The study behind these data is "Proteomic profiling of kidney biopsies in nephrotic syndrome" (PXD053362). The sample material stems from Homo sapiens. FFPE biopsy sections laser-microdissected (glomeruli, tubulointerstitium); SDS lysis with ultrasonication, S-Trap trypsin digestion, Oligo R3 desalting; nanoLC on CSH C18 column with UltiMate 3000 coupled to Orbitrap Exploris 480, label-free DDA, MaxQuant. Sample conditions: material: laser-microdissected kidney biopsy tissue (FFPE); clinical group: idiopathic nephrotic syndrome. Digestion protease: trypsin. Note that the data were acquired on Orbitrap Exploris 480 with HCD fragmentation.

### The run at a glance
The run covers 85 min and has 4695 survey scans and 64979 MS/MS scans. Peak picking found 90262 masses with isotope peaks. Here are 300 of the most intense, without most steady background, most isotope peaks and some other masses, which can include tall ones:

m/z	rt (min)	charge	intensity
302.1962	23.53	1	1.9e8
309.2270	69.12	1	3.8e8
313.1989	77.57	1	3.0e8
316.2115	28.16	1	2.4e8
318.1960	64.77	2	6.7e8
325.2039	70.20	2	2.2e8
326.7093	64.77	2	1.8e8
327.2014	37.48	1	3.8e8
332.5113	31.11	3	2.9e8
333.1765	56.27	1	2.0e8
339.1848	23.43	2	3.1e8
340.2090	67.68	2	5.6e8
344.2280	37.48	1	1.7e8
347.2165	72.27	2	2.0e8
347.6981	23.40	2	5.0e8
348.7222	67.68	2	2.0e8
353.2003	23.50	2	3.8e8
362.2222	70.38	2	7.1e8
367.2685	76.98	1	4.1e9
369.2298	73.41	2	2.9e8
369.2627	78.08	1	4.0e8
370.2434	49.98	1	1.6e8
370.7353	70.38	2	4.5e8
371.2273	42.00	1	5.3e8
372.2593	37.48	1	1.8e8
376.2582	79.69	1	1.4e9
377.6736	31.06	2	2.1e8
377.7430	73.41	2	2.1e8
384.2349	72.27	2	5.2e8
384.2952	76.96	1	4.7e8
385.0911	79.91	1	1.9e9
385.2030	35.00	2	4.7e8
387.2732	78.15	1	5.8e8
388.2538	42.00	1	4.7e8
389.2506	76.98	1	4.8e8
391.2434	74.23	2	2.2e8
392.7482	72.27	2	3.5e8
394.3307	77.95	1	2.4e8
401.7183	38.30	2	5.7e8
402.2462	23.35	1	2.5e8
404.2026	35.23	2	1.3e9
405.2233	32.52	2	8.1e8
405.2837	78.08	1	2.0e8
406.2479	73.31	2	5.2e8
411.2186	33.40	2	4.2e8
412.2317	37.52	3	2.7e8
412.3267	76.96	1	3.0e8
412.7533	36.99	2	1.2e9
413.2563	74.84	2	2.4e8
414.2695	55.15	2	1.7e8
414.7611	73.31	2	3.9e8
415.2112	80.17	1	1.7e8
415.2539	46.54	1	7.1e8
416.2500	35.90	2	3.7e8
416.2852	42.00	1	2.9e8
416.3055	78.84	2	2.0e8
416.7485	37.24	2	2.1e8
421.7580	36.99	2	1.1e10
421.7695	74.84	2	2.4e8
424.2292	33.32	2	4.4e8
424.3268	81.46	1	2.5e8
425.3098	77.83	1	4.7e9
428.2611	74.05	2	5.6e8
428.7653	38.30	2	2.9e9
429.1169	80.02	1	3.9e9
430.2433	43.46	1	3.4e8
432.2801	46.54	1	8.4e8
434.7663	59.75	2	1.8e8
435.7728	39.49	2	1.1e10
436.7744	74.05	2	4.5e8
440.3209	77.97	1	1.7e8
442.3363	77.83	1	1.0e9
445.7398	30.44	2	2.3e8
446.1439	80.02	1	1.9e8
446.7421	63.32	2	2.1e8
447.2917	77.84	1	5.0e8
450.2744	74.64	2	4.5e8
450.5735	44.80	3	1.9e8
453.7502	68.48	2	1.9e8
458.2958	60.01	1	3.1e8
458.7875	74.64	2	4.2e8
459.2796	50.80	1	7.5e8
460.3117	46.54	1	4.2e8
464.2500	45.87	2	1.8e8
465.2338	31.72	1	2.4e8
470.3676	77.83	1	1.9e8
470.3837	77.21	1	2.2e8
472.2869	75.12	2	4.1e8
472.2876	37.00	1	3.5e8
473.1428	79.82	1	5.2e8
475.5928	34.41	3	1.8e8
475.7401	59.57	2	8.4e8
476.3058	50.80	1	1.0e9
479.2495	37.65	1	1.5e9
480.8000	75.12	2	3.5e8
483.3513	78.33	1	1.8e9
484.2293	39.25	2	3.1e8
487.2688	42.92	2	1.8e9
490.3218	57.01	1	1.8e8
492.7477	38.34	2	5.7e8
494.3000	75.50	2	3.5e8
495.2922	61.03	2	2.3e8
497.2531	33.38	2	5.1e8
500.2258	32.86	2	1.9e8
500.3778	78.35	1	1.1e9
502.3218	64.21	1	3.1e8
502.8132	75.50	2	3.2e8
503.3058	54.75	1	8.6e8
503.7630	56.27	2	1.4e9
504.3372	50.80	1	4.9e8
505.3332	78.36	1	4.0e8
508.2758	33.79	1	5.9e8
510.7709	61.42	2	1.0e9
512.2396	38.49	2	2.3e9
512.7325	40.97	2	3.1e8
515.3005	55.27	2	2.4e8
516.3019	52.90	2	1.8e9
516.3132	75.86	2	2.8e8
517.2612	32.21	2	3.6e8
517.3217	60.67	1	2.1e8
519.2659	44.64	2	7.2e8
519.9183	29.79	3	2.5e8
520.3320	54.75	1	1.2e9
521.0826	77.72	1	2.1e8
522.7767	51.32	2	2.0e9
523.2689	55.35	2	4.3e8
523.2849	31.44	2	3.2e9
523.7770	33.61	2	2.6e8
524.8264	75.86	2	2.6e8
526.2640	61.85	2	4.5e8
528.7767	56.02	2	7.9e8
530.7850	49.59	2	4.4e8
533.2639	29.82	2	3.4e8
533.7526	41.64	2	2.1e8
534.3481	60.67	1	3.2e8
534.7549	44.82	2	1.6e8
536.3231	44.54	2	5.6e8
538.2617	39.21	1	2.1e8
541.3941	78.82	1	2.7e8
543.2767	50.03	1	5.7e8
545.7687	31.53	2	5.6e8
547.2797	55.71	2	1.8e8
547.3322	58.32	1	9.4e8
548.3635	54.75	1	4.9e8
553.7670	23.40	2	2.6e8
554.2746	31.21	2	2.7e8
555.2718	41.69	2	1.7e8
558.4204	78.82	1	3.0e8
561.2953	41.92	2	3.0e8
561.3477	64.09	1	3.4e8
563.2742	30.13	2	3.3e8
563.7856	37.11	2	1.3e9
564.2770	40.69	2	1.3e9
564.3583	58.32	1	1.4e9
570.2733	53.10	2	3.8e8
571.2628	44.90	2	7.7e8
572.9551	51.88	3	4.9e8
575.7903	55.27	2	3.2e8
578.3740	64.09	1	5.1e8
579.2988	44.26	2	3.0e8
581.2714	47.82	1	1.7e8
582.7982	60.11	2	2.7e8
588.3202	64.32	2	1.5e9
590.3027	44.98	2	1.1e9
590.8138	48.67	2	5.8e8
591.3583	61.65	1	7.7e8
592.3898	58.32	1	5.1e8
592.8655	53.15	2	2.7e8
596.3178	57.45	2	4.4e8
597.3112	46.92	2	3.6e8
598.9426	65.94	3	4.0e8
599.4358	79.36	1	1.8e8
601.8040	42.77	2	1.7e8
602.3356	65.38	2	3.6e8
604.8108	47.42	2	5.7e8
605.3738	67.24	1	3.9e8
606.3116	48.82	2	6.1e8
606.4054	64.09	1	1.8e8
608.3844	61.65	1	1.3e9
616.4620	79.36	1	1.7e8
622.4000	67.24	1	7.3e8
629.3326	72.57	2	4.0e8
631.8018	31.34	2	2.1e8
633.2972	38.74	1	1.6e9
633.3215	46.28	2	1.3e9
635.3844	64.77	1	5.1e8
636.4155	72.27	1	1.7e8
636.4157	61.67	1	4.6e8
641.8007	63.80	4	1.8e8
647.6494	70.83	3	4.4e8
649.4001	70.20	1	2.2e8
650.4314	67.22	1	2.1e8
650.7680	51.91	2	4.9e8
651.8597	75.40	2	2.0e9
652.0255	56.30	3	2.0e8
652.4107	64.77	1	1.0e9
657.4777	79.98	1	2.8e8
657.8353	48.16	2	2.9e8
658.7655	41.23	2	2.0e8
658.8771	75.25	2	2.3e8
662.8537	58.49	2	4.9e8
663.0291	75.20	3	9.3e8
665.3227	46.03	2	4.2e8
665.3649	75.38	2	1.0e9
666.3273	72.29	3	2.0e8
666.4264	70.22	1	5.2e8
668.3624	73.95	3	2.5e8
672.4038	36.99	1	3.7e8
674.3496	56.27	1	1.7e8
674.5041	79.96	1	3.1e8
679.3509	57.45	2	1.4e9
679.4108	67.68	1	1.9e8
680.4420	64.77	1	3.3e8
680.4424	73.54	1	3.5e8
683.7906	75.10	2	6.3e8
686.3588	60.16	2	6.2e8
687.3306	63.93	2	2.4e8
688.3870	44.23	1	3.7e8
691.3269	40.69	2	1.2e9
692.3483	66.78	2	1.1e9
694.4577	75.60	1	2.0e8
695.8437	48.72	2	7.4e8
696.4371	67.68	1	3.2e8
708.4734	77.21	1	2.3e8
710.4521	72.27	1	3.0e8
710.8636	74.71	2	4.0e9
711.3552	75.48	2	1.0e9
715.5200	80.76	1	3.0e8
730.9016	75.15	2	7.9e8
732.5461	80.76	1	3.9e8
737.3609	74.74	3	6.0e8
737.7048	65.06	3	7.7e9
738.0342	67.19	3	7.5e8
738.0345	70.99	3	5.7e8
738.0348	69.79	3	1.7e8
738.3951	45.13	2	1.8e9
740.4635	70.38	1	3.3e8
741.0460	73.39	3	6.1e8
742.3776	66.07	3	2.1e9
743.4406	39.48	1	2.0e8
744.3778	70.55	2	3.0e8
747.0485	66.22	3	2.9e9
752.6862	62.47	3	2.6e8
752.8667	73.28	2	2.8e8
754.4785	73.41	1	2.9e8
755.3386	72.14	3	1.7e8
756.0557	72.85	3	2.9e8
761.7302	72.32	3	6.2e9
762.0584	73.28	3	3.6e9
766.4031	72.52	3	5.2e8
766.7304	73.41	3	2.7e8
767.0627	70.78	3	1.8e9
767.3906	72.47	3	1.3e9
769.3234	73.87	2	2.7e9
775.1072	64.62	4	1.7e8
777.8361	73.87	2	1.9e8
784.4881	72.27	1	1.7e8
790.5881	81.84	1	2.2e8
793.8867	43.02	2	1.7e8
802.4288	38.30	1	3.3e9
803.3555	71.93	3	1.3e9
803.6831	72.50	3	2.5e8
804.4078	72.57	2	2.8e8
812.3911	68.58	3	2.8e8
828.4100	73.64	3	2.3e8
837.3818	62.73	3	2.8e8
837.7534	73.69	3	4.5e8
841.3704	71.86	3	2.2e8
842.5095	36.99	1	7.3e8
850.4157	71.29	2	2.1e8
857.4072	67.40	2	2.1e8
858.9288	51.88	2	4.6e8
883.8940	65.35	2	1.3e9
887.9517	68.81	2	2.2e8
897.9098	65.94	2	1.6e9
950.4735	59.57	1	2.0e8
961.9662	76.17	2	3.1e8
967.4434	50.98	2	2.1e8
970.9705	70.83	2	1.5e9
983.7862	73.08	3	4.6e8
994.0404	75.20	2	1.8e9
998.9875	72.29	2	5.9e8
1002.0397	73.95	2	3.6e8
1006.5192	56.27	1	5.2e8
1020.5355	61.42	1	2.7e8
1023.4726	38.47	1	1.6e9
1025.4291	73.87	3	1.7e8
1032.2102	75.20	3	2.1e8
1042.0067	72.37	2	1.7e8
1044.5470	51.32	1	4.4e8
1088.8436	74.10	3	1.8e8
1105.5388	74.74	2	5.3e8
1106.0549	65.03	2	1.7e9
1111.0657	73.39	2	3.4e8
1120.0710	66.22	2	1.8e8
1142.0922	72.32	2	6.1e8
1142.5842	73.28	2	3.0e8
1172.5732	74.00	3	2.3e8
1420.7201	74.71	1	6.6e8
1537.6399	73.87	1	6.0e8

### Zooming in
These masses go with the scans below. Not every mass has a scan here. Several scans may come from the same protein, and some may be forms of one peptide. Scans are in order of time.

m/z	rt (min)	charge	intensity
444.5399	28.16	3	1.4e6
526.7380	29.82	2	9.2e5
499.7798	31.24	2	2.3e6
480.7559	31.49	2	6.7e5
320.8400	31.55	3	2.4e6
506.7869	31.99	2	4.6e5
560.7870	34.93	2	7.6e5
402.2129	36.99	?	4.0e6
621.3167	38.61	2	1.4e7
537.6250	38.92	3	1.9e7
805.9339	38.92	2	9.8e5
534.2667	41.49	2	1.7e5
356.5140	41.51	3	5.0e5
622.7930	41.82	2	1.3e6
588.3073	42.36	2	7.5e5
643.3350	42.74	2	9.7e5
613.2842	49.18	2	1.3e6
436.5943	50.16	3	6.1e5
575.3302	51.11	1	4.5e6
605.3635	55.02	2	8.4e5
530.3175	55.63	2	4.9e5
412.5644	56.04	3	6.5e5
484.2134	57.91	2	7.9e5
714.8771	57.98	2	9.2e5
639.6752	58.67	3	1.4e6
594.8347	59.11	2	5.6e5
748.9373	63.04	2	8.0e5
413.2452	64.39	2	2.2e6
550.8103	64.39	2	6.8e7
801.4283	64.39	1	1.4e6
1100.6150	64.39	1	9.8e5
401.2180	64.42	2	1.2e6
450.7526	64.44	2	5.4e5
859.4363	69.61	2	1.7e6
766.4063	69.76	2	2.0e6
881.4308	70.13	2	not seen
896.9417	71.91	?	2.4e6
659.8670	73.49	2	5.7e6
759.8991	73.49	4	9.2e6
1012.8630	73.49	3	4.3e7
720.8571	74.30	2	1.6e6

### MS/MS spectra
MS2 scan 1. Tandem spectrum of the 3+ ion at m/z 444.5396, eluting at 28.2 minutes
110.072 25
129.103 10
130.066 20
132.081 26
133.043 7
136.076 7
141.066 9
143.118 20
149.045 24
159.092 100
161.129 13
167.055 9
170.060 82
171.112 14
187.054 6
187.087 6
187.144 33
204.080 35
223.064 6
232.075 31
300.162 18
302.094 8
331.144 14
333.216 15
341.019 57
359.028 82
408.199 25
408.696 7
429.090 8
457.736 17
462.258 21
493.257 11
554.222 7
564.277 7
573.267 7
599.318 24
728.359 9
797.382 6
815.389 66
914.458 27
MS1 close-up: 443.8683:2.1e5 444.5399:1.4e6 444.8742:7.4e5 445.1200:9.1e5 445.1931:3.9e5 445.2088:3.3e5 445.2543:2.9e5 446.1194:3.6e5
Peak annotations: none
Best hit: none found

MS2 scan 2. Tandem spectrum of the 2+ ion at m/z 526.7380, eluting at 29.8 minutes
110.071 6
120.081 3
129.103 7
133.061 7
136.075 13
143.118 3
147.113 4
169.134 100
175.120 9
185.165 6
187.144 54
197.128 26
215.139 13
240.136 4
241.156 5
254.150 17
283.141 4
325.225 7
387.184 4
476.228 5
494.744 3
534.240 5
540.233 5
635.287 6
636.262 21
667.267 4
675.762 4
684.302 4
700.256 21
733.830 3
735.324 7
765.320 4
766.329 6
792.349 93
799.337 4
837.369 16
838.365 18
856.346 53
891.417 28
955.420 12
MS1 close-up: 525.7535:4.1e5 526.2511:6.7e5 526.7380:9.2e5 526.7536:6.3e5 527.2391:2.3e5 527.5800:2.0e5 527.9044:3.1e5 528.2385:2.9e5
Peak annotations:
175.120 → y1 +R
540.233 → y4 +SM[Oxidation]M
700.256 → y5 +C[Carbamidomethyl]
799.337 → y6 +V
856.346 → y7 +G
955.420 → y8 +V
197.128 → b2 +PV
254.150 → b3 +G
476.228 → y4-CH4SO
636.262 → y5-CH4SO
792.349 → y7-CH4SO
891.417 → y8-CH4SO
169.134 → a2
Best hit: PVGVC[Carbamidomethyl]SM[Oxidation]MR (confidence 50%); PVGVC[Carbamidomethyl]SMM[Oxidation]R (confidence 45%)
These differ only in where the modification sits.
Protein: Guanidino acid hydrolase, mitochondrial (AGMAT, Q9BSE5)

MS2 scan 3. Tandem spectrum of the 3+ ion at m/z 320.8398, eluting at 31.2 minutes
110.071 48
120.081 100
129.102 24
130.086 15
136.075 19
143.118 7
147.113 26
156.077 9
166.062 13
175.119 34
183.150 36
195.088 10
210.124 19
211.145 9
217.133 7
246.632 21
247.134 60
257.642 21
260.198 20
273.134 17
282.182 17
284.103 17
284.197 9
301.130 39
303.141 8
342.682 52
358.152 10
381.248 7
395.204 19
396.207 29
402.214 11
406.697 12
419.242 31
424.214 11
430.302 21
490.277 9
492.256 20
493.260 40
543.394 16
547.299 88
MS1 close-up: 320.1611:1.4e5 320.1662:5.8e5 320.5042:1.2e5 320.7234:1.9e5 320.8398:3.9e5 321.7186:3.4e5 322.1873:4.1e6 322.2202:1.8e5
Peak annotations:
175.119 → y1 +R
419.242 → y3 +PF
210.124 → y3++
490.277 → y4 +A
547.299 → y5 +G
342.682 → y6++ +H
424.214 → y7++ +Y
402.214 → y3-NH3
396.207 → b3-H2O
195.088 → int. HG
273.134 → int. YH-CO
301.130 → int. YH
358.152 → int. YHG
110.071 → Imm-H
120.081 → Imm-F
136.075 → Imm-Y
Best hit: LYHGAPFR (confidence 99%)
Protein: Guanidino acid hydrolase, mitochondrial (AGMAT, Q9BSE5)

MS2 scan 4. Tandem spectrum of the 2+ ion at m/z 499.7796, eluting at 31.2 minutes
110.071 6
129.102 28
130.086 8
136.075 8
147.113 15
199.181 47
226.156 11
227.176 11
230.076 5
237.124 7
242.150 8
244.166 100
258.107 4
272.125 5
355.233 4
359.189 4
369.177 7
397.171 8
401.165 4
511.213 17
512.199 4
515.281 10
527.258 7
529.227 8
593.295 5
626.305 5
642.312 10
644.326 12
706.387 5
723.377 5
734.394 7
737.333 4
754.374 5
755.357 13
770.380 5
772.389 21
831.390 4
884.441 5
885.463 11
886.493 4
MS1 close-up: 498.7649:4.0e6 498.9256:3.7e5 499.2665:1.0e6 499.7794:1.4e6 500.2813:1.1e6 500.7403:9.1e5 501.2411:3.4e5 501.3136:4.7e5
Peak annotations:
147.113 → y1 +K
244.166 → y2 +P
359.189 → y3 +D
515.281 → y5 +GV
644.326 → y6 +E
772.389 → y7 +Q
885.463 → y8 +L
227.176 → b2 +IL
355.233 → b3 +Q
129.102 → y1-H2O
130.086 → y1-NH3
226.156 → y2-H2O
626.305 → y6-H2O
754.374 → y7-H2O
755.357 → y7-NH3
199.181 → a2
242.150 → int. LQ
258.107 → int. QE
272.125 → int. GVD
369.177 → int. GVDP
401.165 → int. EGVD
Best hit: ILQEGVDPK (confidence 99%)
Protein: Trifunctional enzyme subunit alpha, mitochondrial (HADHA, P40939)

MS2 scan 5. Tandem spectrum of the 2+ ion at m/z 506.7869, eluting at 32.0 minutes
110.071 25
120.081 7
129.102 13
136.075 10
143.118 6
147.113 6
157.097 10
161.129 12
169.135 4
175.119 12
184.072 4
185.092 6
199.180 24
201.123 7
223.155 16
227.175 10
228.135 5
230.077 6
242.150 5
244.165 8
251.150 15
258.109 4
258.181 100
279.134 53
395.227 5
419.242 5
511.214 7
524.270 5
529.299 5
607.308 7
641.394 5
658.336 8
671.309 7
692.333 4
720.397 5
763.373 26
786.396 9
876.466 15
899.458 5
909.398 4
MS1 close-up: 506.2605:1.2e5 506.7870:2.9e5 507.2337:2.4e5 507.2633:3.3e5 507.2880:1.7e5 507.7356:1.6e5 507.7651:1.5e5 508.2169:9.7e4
Peak annotations: none
Best hit: unidentified

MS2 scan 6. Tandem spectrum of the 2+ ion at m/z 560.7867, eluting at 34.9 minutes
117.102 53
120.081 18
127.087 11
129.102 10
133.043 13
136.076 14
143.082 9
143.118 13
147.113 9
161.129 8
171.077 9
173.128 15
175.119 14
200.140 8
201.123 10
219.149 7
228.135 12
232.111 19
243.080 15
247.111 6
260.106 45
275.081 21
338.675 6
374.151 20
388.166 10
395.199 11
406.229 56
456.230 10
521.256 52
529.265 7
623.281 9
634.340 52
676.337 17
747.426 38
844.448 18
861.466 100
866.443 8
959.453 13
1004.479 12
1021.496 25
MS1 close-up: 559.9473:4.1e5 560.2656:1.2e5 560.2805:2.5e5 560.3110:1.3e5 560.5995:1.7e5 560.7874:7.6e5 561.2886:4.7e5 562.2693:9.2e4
Peak annotations: none
Best hit: unassigned

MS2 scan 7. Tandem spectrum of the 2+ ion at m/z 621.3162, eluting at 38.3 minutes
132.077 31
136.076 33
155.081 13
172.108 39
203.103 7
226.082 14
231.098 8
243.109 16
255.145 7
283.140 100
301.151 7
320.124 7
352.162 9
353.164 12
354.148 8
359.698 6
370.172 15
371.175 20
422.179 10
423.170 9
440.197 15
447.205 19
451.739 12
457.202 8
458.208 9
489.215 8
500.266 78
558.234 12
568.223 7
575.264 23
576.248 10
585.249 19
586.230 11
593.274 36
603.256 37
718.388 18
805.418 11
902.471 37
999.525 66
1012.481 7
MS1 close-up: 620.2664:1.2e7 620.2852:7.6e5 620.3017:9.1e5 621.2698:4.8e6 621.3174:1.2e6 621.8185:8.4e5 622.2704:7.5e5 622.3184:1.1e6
Peak annotations:
718.388 → y6
359.698 → y6++
805.418 → y7 +S
902.471 → y8 +P
451.739 → y8++
999.525 → y9 +P
500.266 → y9++
243.109 → b2 +NQ
226.082 → b2-NH3
Best hit: NQPPSPEFVAR (confidence 80%)
Protein: Guanidino acid hydrolase, mitochondrial (AGMAT, Q9BSE5), if the peptide is right

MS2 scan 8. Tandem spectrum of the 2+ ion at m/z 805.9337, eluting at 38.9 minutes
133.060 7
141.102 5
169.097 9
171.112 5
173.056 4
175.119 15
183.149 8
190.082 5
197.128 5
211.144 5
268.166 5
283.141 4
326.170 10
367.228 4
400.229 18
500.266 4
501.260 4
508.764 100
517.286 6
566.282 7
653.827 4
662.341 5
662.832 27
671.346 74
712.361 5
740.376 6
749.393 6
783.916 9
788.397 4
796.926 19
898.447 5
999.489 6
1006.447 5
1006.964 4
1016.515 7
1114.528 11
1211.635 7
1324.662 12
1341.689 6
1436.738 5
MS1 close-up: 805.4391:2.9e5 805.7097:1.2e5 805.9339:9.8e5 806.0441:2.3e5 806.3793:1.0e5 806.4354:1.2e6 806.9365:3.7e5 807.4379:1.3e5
Peak annotations:
175.119 → y1 +R
400.229 → y4 +PGA
1016.515 → y10
508.764 → y10++
566.282 → y11++ +D
1341.689 → y13 +PL
671.346 → y13++
749.393 → y15++ +GV
171.112 → b2 +IG
367.228 → b4 +VP
1211.635 → b12
1436.738 → b15 +PGA
740.376 → y7-NH3
898.447 → y9-NH3
999.489 → y10-NH3
1114.528 → y11-NH3
1324.662 → y13-NH3
662.341 → y13-H2O++
662.832 → y13-NH3++
712.361 → y14-NH3++
796.926 → p-H2O++
183.149 → int. PL-CO
197.128 → int. VP
211.144 → int. PL
326.170 → int. PLD
Best hit: IGVPLDTGTSNRPGAR (confidence 99%)
Protein: Guanidino acid hydrolase, mitochondrial (AGMAT, Q9BSE5)

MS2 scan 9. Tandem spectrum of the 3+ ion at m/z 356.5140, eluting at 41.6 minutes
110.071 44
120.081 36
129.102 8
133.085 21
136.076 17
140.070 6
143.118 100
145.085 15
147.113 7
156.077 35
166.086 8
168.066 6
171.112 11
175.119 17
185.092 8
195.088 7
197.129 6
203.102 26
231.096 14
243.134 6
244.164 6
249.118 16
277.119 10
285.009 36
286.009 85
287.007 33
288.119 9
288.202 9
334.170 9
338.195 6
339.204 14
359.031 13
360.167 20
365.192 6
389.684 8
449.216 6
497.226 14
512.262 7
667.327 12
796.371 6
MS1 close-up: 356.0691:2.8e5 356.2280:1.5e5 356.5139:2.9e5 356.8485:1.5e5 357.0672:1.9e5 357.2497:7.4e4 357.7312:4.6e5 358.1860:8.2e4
Peak annotations:
156.077 → y1 +H
360.167 → y3 +GF
497.226 → y4 +H
249.118 → y4++
667.327 → y6 +GL
334.170 → y6++
796.371 → y7 +E
449.216 → y8++ +T
171.112 → b2 +GL
389.684 → y7-H2O++
143.118 → a2
244.164 → a3
195.088 → int. HG
203.102 → int. TE-CO
231.096 → int. TE
288.119 → int. TEG
365.192 → int. GLHG
110.071 → Imm-H
120.081 → Imm-F
Best hit: GLTEGLHGFH (confidence 99%)
Protein: Superoxide dismutase [Cu-Zn] (SOD1, P00441)

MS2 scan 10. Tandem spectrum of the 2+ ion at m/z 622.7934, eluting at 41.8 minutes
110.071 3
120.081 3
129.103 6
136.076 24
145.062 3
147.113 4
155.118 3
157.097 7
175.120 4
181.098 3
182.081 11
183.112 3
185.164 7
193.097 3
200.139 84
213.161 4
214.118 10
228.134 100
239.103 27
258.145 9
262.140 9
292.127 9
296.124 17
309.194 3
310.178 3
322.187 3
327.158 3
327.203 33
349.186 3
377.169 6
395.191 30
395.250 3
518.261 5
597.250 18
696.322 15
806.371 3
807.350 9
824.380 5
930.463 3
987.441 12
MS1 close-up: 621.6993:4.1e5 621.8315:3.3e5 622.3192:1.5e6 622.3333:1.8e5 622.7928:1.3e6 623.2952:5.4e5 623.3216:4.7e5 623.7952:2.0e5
Peak annotations:
147.113 → y1 +K
262.140 → y2 +D
377.169 → y3 +D
597.250 → y5 +GY
696.322 → y6 +V
824.380 → y7 +Q
987.441 → y8 +Y
145.062 → b2 +SG
258.145 → b3 +I
129.103 → y1-H2O
806.371 → y7-H2O
807.350 → y7-NH3
136.076 → Imm-Y
Best hit: SGIYQVGYDDK (confidence 99%)
Protein: Serpin A12 (SERPINA12, Q8IW75)

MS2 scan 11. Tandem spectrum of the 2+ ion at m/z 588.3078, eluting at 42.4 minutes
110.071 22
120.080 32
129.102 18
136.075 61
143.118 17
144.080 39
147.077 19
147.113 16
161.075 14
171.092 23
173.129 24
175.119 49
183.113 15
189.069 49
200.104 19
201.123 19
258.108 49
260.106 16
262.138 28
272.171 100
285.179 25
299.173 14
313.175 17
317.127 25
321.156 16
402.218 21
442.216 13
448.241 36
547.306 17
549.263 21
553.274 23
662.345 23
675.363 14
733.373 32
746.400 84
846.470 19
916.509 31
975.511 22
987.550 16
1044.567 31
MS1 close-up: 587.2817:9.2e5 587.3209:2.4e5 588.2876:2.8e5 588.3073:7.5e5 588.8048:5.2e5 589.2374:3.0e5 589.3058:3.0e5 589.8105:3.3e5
Peak annotations:
147.113 → y1 +K
262.138 → y2 +D
448.241 → y4 +SV
547.306 → y5 +V
675.363 → y6 +Q
746.400 → y7 +A
916.509 → y9 +GI
987.550 → y10 +A
1044.567 → y11 +G
189.069 → b2 +MG
260.106 → b3 +A
317.127 → b4 +G
129.102 → y1-H2O
161.075 → a2
299.173 → int. AQV
Best hit: MGAGIAQVSVDK (confidence 99%)
Protein: Trifunctional enzyme subunit alpha, mitochondrial (HADHA, P40939)

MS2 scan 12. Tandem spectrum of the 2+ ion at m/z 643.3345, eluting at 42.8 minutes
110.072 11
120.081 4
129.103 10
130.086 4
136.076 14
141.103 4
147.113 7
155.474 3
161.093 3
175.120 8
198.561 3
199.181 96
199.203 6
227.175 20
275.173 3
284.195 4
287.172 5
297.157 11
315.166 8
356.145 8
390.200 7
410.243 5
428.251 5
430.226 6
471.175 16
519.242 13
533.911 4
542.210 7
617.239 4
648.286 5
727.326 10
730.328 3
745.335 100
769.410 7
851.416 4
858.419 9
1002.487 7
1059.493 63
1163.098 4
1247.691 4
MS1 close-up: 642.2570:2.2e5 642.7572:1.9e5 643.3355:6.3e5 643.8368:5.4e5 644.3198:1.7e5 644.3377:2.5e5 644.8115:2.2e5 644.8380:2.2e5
Peak annotations:
147.113 → y1 +K
275.173 → y3 +AG
390.200 → y4 +D
519.242 → y5 +E
648.286 → y6 +E
745.335 → y7 +P
858.419 → y8 +I
1002.487 → y10 +GS
1059.493 → y11 +G
227.175 → b2 +LI
284.195 → b3 +G
428.251 → b5 +GS
129.103 → y1-H2O
130.086 → y1-NH3
727.326 → y7-H2O
410.243 → b5-H2O
199.181 → a2
315.166 → int. IGGS
356.145 → int. PEE
471.175 → int. PEED
542.210 → int. PEEDA
Best hit: LIGGSIPEEDAGK (confidence 99%)
Protein: Omega-amidase NIT2 (NIT2, Q9NQR4)

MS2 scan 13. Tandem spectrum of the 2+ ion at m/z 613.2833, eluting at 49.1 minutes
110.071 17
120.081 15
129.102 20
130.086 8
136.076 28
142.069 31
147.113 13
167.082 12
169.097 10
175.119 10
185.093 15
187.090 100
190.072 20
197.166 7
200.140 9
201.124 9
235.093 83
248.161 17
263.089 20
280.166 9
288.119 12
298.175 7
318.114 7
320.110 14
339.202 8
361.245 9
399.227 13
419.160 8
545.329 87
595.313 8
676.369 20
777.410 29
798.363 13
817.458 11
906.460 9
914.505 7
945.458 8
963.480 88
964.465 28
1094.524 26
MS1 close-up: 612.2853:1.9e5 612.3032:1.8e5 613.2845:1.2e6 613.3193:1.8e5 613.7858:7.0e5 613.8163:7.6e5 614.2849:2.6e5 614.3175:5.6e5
Peak annotations:
147.113 → y1 +K
248.161 → y2 +T
361.245 → y3 +I
545.329 → y5 +PS
676.369 → y6 +M
906.460 → y8 +ET
963.480 → y9 +G
1094.524 → y10 +M
263.089 → b2 +MM
320.110 → b3 +G
129.102 → y1-H2O
130.086 → y1-NH3
235.093 → a2
167.082 → int. PS-H2O
185.093 → int. PS
201.124 → int. SI
280.166 → int. PSI-H2O
288.119 → int. GET
298.175 → int. PSI
318.114 → int. MGE
399.227 → int. PSIT
419.160 → int. MGET
Best hit: MMGETMPSITK (confidence 99%)
Protein: Methylmalonate-semialdehyde/malonate-semialdehyde dehydrogenase [acylating], mitochondrial (ALDH6A1, Q02252)

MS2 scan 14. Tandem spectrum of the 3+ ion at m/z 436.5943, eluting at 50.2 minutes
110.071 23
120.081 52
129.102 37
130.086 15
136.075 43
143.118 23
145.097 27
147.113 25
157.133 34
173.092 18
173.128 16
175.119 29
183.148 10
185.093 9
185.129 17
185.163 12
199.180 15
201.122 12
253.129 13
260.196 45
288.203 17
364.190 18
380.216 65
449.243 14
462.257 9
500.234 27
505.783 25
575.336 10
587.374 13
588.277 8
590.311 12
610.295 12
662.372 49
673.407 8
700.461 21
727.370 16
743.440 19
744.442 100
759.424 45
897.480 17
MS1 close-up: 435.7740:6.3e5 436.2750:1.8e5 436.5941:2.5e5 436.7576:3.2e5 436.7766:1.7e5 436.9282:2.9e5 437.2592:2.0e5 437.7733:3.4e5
Peak annotations:
147.113 → y1 +K
590.311 → y5
727.370 → y6 +H
364.190 → y6++
897.480 → y8 +GI
449.243 → y8++
505.783 → y9++ +L
185.129 → b2 +LA
129.102 → y1-H2O
130.086 → y1-NH3
157.133 → a2
110.071 → Imm-H
Best hit: LAILGIHNE[Methyl]VSK (confidence 70%)
Protein: Alpha-actinin-1 (ACTN1, P12814), if the peptide is right

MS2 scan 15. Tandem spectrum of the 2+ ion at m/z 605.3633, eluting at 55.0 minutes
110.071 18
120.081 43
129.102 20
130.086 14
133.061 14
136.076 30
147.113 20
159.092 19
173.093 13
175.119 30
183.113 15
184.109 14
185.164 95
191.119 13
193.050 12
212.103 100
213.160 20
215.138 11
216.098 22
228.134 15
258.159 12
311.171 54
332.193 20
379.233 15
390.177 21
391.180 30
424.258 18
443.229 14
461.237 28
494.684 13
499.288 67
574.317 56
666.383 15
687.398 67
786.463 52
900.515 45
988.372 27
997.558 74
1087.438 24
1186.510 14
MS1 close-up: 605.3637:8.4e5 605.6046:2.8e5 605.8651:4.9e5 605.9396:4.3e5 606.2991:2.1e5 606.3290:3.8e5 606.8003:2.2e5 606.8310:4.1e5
Peak annotations:
147.113 → y1 +K
332.193 → y3 +QG
461.237 → y4 +E
574.317 → y5 +L
687.398 → y6 +L
786.463 → y7 +V
900.515 → y8 +N
997.558 → y9 +P
499.288 → y9++
213.160 → b2 +IV
424.258 → b4 +PN
129.102 → y1-H2O
130.086 → y1-NH3
443.229 → y4-H2O
185.164 → a2
184.109 → int. PN-CO
212.103 → int. PN
311.171 → int. VPN
666.383 → int. PNVLLE
Best hit: IVPNVLLEQGK (confidence 99%)
Protein: Citrate synthase, mitochondrial (CS, O75390)

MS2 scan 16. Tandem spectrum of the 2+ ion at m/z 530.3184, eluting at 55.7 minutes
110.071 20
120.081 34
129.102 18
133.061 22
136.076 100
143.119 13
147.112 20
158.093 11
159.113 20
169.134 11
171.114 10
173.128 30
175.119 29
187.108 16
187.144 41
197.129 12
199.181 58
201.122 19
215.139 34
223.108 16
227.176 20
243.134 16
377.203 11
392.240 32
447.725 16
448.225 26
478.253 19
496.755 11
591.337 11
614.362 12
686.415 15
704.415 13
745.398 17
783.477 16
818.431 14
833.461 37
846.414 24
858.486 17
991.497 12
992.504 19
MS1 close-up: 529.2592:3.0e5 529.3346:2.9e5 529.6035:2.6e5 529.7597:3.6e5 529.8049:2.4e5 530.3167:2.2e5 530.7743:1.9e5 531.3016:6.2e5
Peak annotations:
147.112 → y1 +K
377.203 → y3 +TE
478.253 → y4 +T
591.337 → y5 +I
704.415 → y6 +I
833.461 → y7 +E
227.176 → b2 +LL
129.102 → y1-H2O
686.415 → y6-H2O
199.181 → a2
Best hit: LLEIITTEK (confidence 99%)
Protein: Trifunctional enzyme subunit alpha, mitochondrial (HADHA, P40939)

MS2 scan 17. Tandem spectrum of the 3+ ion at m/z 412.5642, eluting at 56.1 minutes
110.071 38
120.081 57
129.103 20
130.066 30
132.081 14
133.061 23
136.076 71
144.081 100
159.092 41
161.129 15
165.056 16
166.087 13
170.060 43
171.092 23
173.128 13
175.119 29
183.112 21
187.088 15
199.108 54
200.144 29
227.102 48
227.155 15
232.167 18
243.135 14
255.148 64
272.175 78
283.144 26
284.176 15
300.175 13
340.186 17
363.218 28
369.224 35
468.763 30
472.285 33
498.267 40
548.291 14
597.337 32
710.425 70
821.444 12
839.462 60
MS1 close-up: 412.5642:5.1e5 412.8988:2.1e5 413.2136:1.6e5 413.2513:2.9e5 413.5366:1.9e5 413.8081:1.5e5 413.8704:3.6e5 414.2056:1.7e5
Peak annotations: none
Best hit: unknown

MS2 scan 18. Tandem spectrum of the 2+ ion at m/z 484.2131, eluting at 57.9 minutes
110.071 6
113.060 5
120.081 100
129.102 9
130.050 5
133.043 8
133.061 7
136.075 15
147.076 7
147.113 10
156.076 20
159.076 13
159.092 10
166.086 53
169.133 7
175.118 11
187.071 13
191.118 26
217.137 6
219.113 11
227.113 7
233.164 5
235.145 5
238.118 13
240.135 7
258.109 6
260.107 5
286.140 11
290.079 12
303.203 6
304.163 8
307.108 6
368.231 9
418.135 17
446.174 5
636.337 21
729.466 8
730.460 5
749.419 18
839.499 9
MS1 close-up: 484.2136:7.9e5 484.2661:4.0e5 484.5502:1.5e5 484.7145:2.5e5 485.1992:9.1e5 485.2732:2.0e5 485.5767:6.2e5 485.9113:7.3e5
Peak annotations:
166.086 → y1 +F
187.071 → b2 +DA
286.140 → b3 +V
446.174 → b4 +C[Carbamidomethyl]
159.076 → a2
120.081 → Imm-F
133.043 → Imm-C(cam)
Best hit: DAVC[Carbamidomethyl]EQVF (confidence 95%)
Protein: Retinol-binding protein 5 (RBP5, P82980)

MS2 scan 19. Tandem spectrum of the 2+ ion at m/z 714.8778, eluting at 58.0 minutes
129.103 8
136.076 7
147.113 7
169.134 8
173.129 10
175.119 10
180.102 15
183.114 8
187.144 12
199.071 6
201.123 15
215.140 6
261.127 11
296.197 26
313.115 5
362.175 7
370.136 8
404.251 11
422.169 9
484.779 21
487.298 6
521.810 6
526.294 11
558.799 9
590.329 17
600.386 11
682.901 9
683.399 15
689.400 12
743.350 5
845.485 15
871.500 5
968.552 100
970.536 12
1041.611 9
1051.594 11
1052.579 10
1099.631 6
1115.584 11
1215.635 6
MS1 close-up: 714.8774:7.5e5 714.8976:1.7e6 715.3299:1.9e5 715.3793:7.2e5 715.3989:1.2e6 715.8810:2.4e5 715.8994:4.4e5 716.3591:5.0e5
Peak annotations:
147.113 → y1 +K
404.251 → y4 +GSI
590.329 → y5 +W
689.400 → y6 +V
845.485 → y7 +K[Formyl]
1041.611 → y9 +PV
129.103 → y1-H2O
199.071 → b2-H2O
313.115 → b3-H2O
370.136 → b4-H2O
Best hit: ESNGPVK[Formyl]VWGSIK (confidence 90%)
Protein: Superoxide dismutase [Cu-Zn] (SOD1, P00441)

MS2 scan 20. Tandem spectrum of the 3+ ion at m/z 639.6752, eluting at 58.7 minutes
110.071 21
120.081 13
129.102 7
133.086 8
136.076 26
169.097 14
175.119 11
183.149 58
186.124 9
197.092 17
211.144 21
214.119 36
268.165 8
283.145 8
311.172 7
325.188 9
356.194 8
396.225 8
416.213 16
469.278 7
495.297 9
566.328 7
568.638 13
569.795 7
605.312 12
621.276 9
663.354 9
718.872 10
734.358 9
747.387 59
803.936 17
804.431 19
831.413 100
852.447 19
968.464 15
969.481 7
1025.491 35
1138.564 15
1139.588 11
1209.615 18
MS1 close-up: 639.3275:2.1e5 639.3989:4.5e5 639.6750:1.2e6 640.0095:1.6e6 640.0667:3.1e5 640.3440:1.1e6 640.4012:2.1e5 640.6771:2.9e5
Peak annotations:
175.119 → y1 +R
621.276 → y6
734.358 → y7 +L
831.413 → y8 +P
416.213 → y8++
968.464 → y9 +H
1025.491 → y10 +G
1138.564 → y11 +L
569.795 → y11++
1209.615 → y12 +A
605.312 → y12++
718.872 → y15++ +GAV
747.387 → y16++ +G
803.936 → y17++ +L
852.447 → y18++ +P
568.638 → y18+++
214.119 → b2 +VN
311.172 → b3 +P
197.092 → b2-NH3
186.124 → a2
183.149 → int. PL-CO
211.144 → int. PL
268.165 → int. PLG
325.188 → int. NPL
396.225 → int. PLGGA
110.071 → Imm-H
804.431 → y17++ isotope
Best hit: VNPLGGAVALGHPLGC[Carbamidomethyl]TGAR (confidence 99%)
Protein: 3-ketoacyl-CoA thiolase, peroxisomal (ACAA1, P09110)

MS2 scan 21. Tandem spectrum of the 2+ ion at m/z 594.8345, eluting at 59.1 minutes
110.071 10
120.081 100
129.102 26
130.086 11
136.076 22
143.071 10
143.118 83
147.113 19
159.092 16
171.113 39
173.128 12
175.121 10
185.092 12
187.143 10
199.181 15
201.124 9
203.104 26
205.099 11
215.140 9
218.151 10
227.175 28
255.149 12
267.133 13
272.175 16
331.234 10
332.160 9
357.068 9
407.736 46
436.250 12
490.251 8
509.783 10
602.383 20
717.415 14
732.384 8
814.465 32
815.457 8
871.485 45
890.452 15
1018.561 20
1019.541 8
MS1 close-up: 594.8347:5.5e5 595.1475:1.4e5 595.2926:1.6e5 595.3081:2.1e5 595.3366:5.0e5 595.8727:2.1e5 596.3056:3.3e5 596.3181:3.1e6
Peak annotations:
147.113 → y1 +K
218.151 → y2 +A
331.234 → y3 +L
602.383 → y6 +GTL
717.415 → y7 +D
814.465 → y8 +P
407.736 → y8++
871.485 → y9 +G
436.250 → y9++
1018.561 → y10 +F
509.783 → y10++
171.113 → b2 +AV
129.102 → y1-H2O
130.086 → y1-NH3
201.124 → y2-NH3
143.118 → a2
187.143 → int. TL-CO
199.181 → int. LL-CO
205.099 → int. FG
215.140 → int. TL
227.175 → int. LL
120.081 → Imm-F
Best hit: AVFGPDGTLLAK (confidence 99%)
Protein: Omega-amidase NIT2 (NIT2, Q9NQR4)

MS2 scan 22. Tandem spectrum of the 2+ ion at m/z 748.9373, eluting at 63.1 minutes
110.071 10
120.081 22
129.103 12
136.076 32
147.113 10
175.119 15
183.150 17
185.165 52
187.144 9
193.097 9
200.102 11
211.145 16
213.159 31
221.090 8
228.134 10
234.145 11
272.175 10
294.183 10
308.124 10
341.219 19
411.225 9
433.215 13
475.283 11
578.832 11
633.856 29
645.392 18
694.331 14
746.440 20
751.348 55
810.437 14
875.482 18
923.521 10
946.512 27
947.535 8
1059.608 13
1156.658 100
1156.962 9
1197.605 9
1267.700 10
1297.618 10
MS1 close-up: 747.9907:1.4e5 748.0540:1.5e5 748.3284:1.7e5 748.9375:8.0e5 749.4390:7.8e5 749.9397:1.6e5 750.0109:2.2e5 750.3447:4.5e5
Peak annotations:
147.113 → y1 +K
234.145 → y2 +S
475.283 → y4 +QL
645.392 → y6 +GL
746.440 → y7 +T
875.482 → y8 +E
946.512 → y9 +A
1059.608 → y10 +L
1156.658 → y11 +P
578.832 → y11++
213.159 → b2 +IV
341.219 → b3 +Q
129.103 → y1-H2O
1267.700 → y12-NH3
633.856 → y12-H2O++
185.165 → a2
183.150 → int. PL-CO
211.145 → int. PL
228.134 → int. VQ
411.225 → int. PLAE
Best hit: IVQPLAETGLQLSK (confidence 99%)
Protein: Acyl-CoA dehydrogenase family member 11 (ACAD11, Q709F0)

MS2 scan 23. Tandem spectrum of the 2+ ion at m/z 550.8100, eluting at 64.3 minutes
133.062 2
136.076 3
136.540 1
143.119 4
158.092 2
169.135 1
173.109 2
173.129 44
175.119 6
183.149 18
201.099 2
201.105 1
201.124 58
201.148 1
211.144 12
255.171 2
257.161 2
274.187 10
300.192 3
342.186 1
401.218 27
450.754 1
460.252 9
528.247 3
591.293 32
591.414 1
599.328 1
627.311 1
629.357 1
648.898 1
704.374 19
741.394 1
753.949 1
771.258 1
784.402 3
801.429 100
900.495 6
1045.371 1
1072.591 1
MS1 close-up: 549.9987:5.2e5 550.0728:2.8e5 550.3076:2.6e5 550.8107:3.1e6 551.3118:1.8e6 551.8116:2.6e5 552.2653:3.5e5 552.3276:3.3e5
Peak annotations:
175.119 → y1 +R
274.187 → y2 +V
460.252 → y4 +GE
591.293 → y5 +M
704.374 → y6 +L
801.429 → y7 +P
401.218 → y7++
900.495 → y8 +V
450.754 → y8++
201.124 → b2 +SL
300.192 → b3 +V
158.092 → y1-NH3
257.161 → y2-NH3
784.402 → y7-NH3
173.129 → a2
183.149 → int. PL-CO
211.144 → int. PL
342.186 → int. PLM
528.247 → int. PLMGE
Best hit: SLVPLMGEVR (confidence 99%)
Protein: Guanidino acid hydrolase, mitochondrial (AGMAT, Q9BSE5)

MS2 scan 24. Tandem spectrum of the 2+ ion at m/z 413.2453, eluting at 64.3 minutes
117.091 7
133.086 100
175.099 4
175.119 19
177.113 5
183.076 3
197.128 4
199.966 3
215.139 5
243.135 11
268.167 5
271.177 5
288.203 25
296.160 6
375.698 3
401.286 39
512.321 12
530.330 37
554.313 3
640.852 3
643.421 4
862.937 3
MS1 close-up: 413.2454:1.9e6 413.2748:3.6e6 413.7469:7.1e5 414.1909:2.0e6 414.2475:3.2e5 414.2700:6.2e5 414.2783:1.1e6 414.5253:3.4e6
Peak annotations:
175.119 → y1 +R
288.203 → y2 +I
401.286 → y3 +I
530.330 → y4 +E
643.421 → y5 +L
183.076 → b2 +[Gln->pyro-Glu]-QA
296.160 → b3 +L
271.177 → y2-NH3
512.321 → y4-H2O
268.167 → a3
215.139 → int. LE-CO
243.135 → int. LE
Best hit: [Gln->pyro-Glu]-QALEIIR (confidence 95%); [Gln->pyro-Glu]-QALELLR (confidence 5%)
These differ only by I and L, which have the same mass.
Protein: Guanidino acid hydrolase, mitochondrial (AGMAT, Q9BSE5) (or a close relative)

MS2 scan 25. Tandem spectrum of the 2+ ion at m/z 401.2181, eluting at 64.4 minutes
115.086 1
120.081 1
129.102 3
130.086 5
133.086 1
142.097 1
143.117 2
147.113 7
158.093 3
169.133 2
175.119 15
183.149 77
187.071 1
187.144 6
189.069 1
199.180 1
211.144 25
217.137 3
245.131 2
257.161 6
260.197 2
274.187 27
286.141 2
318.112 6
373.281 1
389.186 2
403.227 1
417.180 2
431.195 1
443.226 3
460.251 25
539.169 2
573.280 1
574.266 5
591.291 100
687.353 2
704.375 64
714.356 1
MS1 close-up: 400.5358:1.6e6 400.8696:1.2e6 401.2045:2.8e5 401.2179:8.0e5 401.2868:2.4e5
Relative to scan 23, this peptide measures about 299.18 Da lighter. The two peak together, so the shorter may have broken off the longer in the ion source. Shared peaks include scan 23's y1, y2, y4, y5 and y6.
Peak annotations:
175.119 → y1 +R
274.187 → y2 +V
403.227 → y3 +E
460.251 → y4 +G
591.291 → y5 +M
704.375 → y6 +L
211.144 → b2 +PL
158.093 → y1-NH3
257.161 → y2-NH3
443.226 → y4-NH3
573.280 → y5-H2O
574.266 → y5-NH3
687.353 → y6-NH3
183.149 → a2
187.071 → int. GE
189.069 → int. MG
217.137 → int. LM-CO
245.131 → int. LM
286.141 → int. GEV
318.112 → int. MGE
417.180 → int. MGEV
431.195 → int. LMGE
Best hit: PLMGEVR (confidence 99%)
Protein: Guanidino acid hydrolase, mitochondrial (AGMAT, Q9BSE5)

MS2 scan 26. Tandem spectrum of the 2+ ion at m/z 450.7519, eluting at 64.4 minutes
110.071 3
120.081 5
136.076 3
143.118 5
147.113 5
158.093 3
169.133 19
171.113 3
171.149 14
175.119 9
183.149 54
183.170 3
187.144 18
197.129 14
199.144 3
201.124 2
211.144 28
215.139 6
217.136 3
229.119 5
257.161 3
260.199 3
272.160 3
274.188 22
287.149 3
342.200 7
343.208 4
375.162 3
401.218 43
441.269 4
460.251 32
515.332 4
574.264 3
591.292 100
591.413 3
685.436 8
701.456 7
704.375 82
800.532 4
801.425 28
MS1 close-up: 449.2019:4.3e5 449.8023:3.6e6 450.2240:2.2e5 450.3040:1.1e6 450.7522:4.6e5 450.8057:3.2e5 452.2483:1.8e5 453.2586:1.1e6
Compared with scan 25, the neutral mass is about 99.07 Da heavier. The two peak together, so the shorter may have broken off the longer in the ion source. Recurring here: that scan's y1, y2, y4, y5 and y6.
Peak annotations:
175.119 → y1 +R
274.188 → y2 +V
460.251 → y4 +GE
591.292 → y5 +M
704.375 → y6 +L
801.425 → y7 +P
401.218 → y7++
197.129 → b2 +VP
158.093 → y1-NH3
257.161 → y2-NH3
574.264 → y5-NH3
169.133 → a2
183.149 → int. PL-CO
201.124 → int. EV-CO
211.144 → int. PL
229.119 → int. EV
Best hit: VPLMGEVR (confidence 99%)
Protein: Guanidino acid hydrolase, mitochondrial (AGMAT, Q9BSE5)

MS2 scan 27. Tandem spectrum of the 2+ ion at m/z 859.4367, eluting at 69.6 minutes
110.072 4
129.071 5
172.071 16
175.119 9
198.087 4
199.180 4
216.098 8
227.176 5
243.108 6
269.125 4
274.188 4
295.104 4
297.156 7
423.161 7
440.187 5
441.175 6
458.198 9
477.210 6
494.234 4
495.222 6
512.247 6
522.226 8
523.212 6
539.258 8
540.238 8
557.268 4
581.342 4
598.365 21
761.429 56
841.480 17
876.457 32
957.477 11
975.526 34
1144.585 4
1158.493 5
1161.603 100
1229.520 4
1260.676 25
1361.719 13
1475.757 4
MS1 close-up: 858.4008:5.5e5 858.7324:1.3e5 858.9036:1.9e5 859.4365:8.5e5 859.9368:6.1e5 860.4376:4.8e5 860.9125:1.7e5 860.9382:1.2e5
Peak annotations:
175.119 → y1 +R
274.188 → y2 +V
598.365 → y5 +PNI
761.429 → y6 +Y
876.457 → y7 +D
975.526 → y8 +V
1161.603 → y9 +W
1260.676 → y10 +V
1361.719 → y11 +T
1475.757 → y12 +N
172.071 → b2 +GN
243.108 → b3 +A
458.198 → b5 +NT
557.268 → b6 +V
581.342 → y5-NH3
1144.585 → y9-NH3
440.187 → b5-H2O
441.175 → b5-NH3
539.258 → b6-H2O
540.238 → b6-NH3
198.087 → int. NT-H2O
216.098 → int. NT
Best hit: GNANTVWVDYPNIVR (confidence 99%)
Protein: Pyruvate kinase PKLR (PKLR, P30613)

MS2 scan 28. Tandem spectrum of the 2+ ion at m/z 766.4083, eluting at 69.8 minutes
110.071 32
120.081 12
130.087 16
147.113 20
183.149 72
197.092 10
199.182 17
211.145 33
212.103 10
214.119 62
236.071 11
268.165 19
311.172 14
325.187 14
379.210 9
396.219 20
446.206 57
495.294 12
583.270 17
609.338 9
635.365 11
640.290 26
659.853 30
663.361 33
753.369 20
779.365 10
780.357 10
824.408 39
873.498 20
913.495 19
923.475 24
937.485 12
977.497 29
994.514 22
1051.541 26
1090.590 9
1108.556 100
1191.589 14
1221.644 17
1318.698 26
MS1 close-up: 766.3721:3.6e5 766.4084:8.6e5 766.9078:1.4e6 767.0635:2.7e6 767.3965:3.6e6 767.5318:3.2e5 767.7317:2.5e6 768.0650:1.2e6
Against scan 20, the neutral mass is about 385.20 Da lighter. Recurring here: that scan's b2 and b3. Shifted by that mass: scan 20's y6 to 236.071 (y2 here), y8 to 446.206 (y4 here), y9 to 583.270 (y5 here), y10 to 640.290 (y6 here), y11 to 753.369 (y7 here).
Peak annotations:
236.071 → y2 +GC[Carbamidomethyl]
446.206 → y4 +PL
583.270 → y5 +H
640.290 → y6 +G
753.369 → y7 +L
824.408 → y8 +A
923.475 → y9 +V
994.514 → y10 +A
1051.541 → y11 +G
1108.556 → y12 +G
1221.644 → y13 +L
1318.698 → y14 +P
659.853 → y14++
214.119 → b2 +VN
311.172 → b3 +P
609.338 → b7
197.092 → b2-NH3
183.149 → int. PL-CO
211.145 → int. PL
212.103 → int. NP
268.165 → int. PLG
325.187 → int. NPL
379.210 → int. ALGH
495.294 → int. PLGGAV
110.071 → Imm-H
Best hit: VNPLGGAVALGHPLGC[Carbamidomethyl] (confidence 99%)
Protein: 3-ketoacyl-CoA thiolase, peroxisomal (ACAA1, P09110)

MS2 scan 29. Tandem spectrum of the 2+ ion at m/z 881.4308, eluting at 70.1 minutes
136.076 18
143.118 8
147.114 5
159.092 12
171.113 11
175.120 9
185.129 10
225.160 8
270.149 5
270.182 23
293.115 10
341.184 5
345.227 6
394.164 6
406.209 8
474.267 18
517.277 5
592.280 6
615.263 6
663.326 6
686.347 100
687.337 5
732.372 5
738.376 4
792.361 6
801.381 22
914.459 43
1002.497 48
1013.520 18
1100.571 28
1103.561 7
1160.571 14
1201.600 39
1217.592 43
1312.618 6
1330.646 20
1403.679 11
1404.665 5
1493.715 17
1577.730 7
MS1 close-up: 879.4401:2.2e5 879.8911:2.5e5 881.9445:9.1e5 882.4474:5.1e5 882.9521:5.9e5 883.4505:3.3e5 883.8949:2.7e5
Peak annotations:
175.120 → y1 +R
406.209 → y4 +SSG
592.280 → y5 +W
663.326 → y6 +A
792.361 → y7 +E
1002.497 → y9 +PI
1103.561 → y10 +T
1160.571 → y11 +G
1217.592 → y12 +G
1403.679 → y13 +W
1577.730 → y15 +SS
185.129 → b2 +IA
341.184 → b4-H2O
159.092 → Imm-W
Best hit: IASSWGGTPIEAWSSGR (confidence 99%)
Protein: Sialate O-acetylesterase (SIAE, Q9HAT2)

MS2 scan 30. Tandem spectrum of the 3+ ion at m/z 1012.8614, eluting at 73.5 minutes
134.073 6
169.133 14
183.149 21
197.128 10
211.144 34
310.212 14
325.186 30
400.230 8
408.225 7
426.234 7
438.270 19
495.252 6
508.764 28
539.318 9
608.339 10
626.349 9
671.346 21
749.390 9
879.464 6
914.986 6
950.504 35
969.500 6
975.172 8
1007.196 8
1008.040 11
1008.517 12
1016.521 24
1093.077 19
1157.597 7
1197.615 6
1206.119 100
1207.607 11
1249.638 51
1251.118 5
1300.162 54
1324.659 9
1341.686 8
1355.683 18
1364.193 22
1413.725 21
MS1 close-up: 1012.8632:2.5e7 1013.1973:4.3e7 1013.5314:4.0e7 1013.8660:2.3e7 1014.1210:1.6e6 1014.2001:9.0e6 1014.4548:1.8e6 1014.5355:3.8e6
Compared with scan 8, the neutral mass is about 1425.71 Da heavier. The peaks in common include scan 8's y4, y10, y10++, y13, y13++ and y15++.
Peak annotations:
400.230 → y4
1016.521 → y10
508.764 → y10++
1341.686 → y13 +PLD
671.346 → y13++
749.390 → y15++ +GV
879.464 → y17++ +FI
914.986 → y18++ +A
950.504 → y19++ +A
1093.077 → y22++ +GLD
1157.597 → y23++ +E
1206.119 → y24++ +P
1249.638 → y25++ +S
1300.162 → y26++ +T
1364.193 → y27++ +Q
1413.725 → y28++ +V
975.172 → y29+++ +P
211.144 → b2 +LP
310.212 → b3 +V
438.270 → b4 +Q
539.318 → b5 +T
626.349 → b6 +S
1324.659 → y13-NH3
1197.615 → y24-NH3++
1355.683 → y27-NH3++
608.339 → b6-H2O
183.149 → a2
169.133 → int. PV-CO
197.128 → int. PV
325.186 → int. PVQ
426.234 → int. PVQT
Best hit: LPVQTSPEGLDAAFIGVPLDTGTSNRPGAR (confidence 90%)
Protein: Guanidino acid hydrolase, mitochondrial (AGMAT, Q9BSE5)

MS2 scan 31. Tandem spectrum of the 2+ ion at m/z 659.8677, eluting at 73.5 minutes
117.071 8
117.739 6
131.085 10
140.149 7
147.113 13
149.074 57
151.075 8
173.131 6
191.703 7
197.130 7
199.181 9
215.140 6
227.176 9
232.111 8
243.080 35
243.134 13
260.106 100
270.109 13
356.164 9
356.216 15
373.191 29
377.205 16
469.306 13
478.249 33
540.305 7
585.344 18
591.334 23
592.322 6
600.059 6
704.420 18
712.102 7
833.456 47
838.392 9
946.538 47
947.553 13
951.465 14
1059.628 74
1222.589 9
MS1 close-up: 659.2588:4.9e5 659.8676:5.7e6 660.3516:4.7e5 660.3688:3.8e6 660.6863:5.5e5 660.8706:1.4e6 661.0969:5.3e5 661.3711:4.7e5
Compared with scan 16, this peptide measures about 259.10 Da heavier. Shared peaks include scan 16's y1, y3, y4, y5, y6 and y7.
Peak annotations:
147.113 → y1 +K
377.205 → y3 +TE
478.249 → y4 +T
591.334 → y5 +I
704.420 → y6 +I
833.456 → y7 +E
946.538 → y8 +L
1059.628 → y9 +L
260.106 → b2 +MQ
373.191 → b3 +L
585.344 → y10-H2O++
243.080 → b2-NH3
356.164 → b3-NH3
232.111 → a2
197.130 → int. IT-H2O
199.181 → int. LL-CO
215.140 → int. IT
227.176 → int. LL
243.134 → int. LE
356.216 → int. LLE
Best hit: MQLLEIITTEK (confidence 99%)
Protein: Trifunctional enzyme subunit alpha, mitochondrial (HADHA, P40939)

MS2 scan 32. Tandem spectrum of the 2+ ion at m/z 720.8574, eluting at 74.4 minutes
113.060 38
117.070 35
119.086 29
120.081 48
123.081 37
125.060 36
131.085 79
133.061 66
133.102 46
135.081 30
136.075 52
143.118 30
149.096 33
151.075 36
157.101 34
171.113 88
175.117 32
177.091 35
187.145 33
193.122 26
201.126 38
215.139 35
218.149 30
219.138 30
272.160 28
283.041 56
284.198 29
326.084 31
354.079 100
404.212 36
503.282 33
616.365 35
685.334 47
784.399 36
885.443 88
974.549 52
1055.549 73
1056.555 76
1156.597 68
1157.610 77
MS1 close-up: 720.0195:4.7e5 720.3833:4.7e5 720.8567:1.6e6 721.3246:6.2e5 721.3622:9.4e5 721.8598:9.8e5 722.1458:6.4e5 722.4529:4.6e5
Peak annotations:
218.149 → y2 +AK
404.212 → y4 +GE
503.282 → y5 +V
616.365 → y6 +L
974.549 → y10
283.041 → b2 +C[Trioxidation]M
354.079 → b3 +A
201.126 → y2-NH3
326.084 → a3
272.160 → int. ALS
284.198 → int. AVL
Best hit: C[Trioxidation]MALSTAVLVGEAK (confidence 90%)
Protein: Methylmalonate-semialdehyde/malonate-semialdehyde dehydrogenase [acylating], mitochondrial (ALDH6A1, Q02252)

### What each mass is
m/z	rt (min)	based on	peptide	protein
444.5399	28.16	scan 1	unknown	-
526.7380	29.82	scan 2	PVGVC[Carbamidomethyl]SM[Oxidation]MR (site uncertain)	AGMAT
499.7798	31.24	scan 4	ILQEGVDPK	HADHA
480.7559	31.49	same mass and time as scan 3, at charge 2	LYHGAPFR	AGMAT
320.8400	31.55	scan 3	LYHGAPFR	AGMAT
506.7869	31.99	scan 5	unknown	-
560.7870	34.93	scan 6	unknown	-
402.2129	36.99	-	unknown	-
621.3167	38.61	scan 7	NQPPSPEFVAR (uncertain)	AGMAT, if the peptide is right
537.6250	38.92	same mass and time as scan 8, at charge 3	IGVPLDTGTSNRPGAR	AGMAT
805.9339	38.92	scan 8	IGVPLDTGTSNRPGAR	AGMAT
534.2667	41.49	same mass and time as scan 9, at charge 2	GLTEGLHGFH	SOD1
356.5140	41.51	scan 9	GLTEGLHGFH	SOD1
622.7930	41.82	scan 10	SGIYQVGYDDK	SERPINA12
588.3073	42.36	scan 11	MGAGIAQVSVDK	HADHA
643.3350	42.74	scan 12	LIGGSIPEEDAGK	NIT2
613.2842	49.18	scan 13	MMGETMPSITK	ALDH6A1
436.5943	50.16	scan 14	LAILGIHNE[Methyl]VSK (uncertain)	ACTN1, if the peptide is right
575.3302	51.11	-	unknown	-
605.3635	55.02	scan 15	IVPNVLLEQGK	CS
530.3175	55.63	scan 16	LLEIITTEK	HADHA
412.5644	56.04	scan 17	unknown	-
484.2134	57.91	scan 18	DAVC[Carbamidomethyl]EQVF	RBP5
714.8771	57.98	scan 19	ESNGPVK[Formyl]VWGSIK	SOD1
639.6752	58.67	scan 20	VNPLGGAVALGHPLGC[Carbamidomethyl]TGAR	ACAA1
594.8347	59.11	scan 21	AVFGPDGTLLAK	NIT2
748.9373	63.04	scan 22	IVQPLAETGLQLSK	ACAD11
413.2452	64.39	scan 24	[Gln->pyro-Glu]-QALEIIR	AGMAT (or a close relative)
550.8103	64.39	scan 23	SLVPLMGEVR	AGMAT
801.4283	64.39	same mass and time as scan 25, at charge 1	PLMGEVR	AGMAT
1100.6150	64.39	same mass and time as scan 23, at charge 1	SLVPLMGEVR	AGMAT
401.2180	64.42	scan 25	PLMGEVR	AGMAT
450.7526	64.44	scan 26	VPLMGEVR	AGMAT
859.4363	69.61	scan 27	GNANTVWVDYPNIVR	PKLR
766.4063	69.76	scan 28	VNPLGGAVALGHPLGC[Carbamidomethyl]	ACAA1
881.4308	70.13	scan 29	IASSWGGTPIEAWSSGR	SIAE
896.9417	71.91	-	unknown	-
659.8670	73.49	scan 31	MQLLEIITTEK	HADHA
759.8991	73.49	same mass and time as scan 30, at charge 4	LPVQTSPEGLDAAFIGVPLDTGTSNRPGAR	AGMAT
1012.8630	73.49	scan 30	LPVQTSPEGLDAAFIGVPLDTGTSNRPGAR	AGMAT
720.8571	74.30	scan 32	C[Trioxidation]MALSTAVLVGEAK	ALDH6A1

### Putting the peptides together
- Scans 2, 3, 8, 23, 24, 25, 26 and 30: 8 peptides of Guanidino acid hydrolase, mitochondrial (AGMAT, Q9BSE5). These scans cover residues 53-91, 199-206, 254-263 and 300-306 of its 352 residues. 1 of the peptides could also come from a close relative. Scan 7 may belong here too.
- Scans 4, 11, 16 and 31: 4 peptides of Trifunctional enzyme subunit alpha, mitochondrial (HADHA, P40939). These scans cover residues 372-383, 506-516 and 561-569 of its 763 residues.
- Scans 9 and 19: 2 peptides of Superoxide dismutase [Cu-Zn] (SOD1, P00441). These scans cover residues 25-47 of its 154 residues.
- Scans 12 and 21: 2 peptides of Omega-amidase NIT2 (NIT2, Q9NQR4). These scans cover residues 80-92 and 98-109 of its 276 residues.
- Scans 13 and 32: 2 peptides of Methylmalonate-semialdehyde/malonate-semialdehyde dehydrogenase [acylating], mitochondrial (ALDH6A1, Q02252). These scans cover residues 155-165 and 317-330 of its 535 residues.
- Scans 20 and 28: 2 peptides of 3-ketoacyl-CoA thiolase, peroxisomal (ACAA1, P09110). These scans cover residues 366-385 of its 424 residues.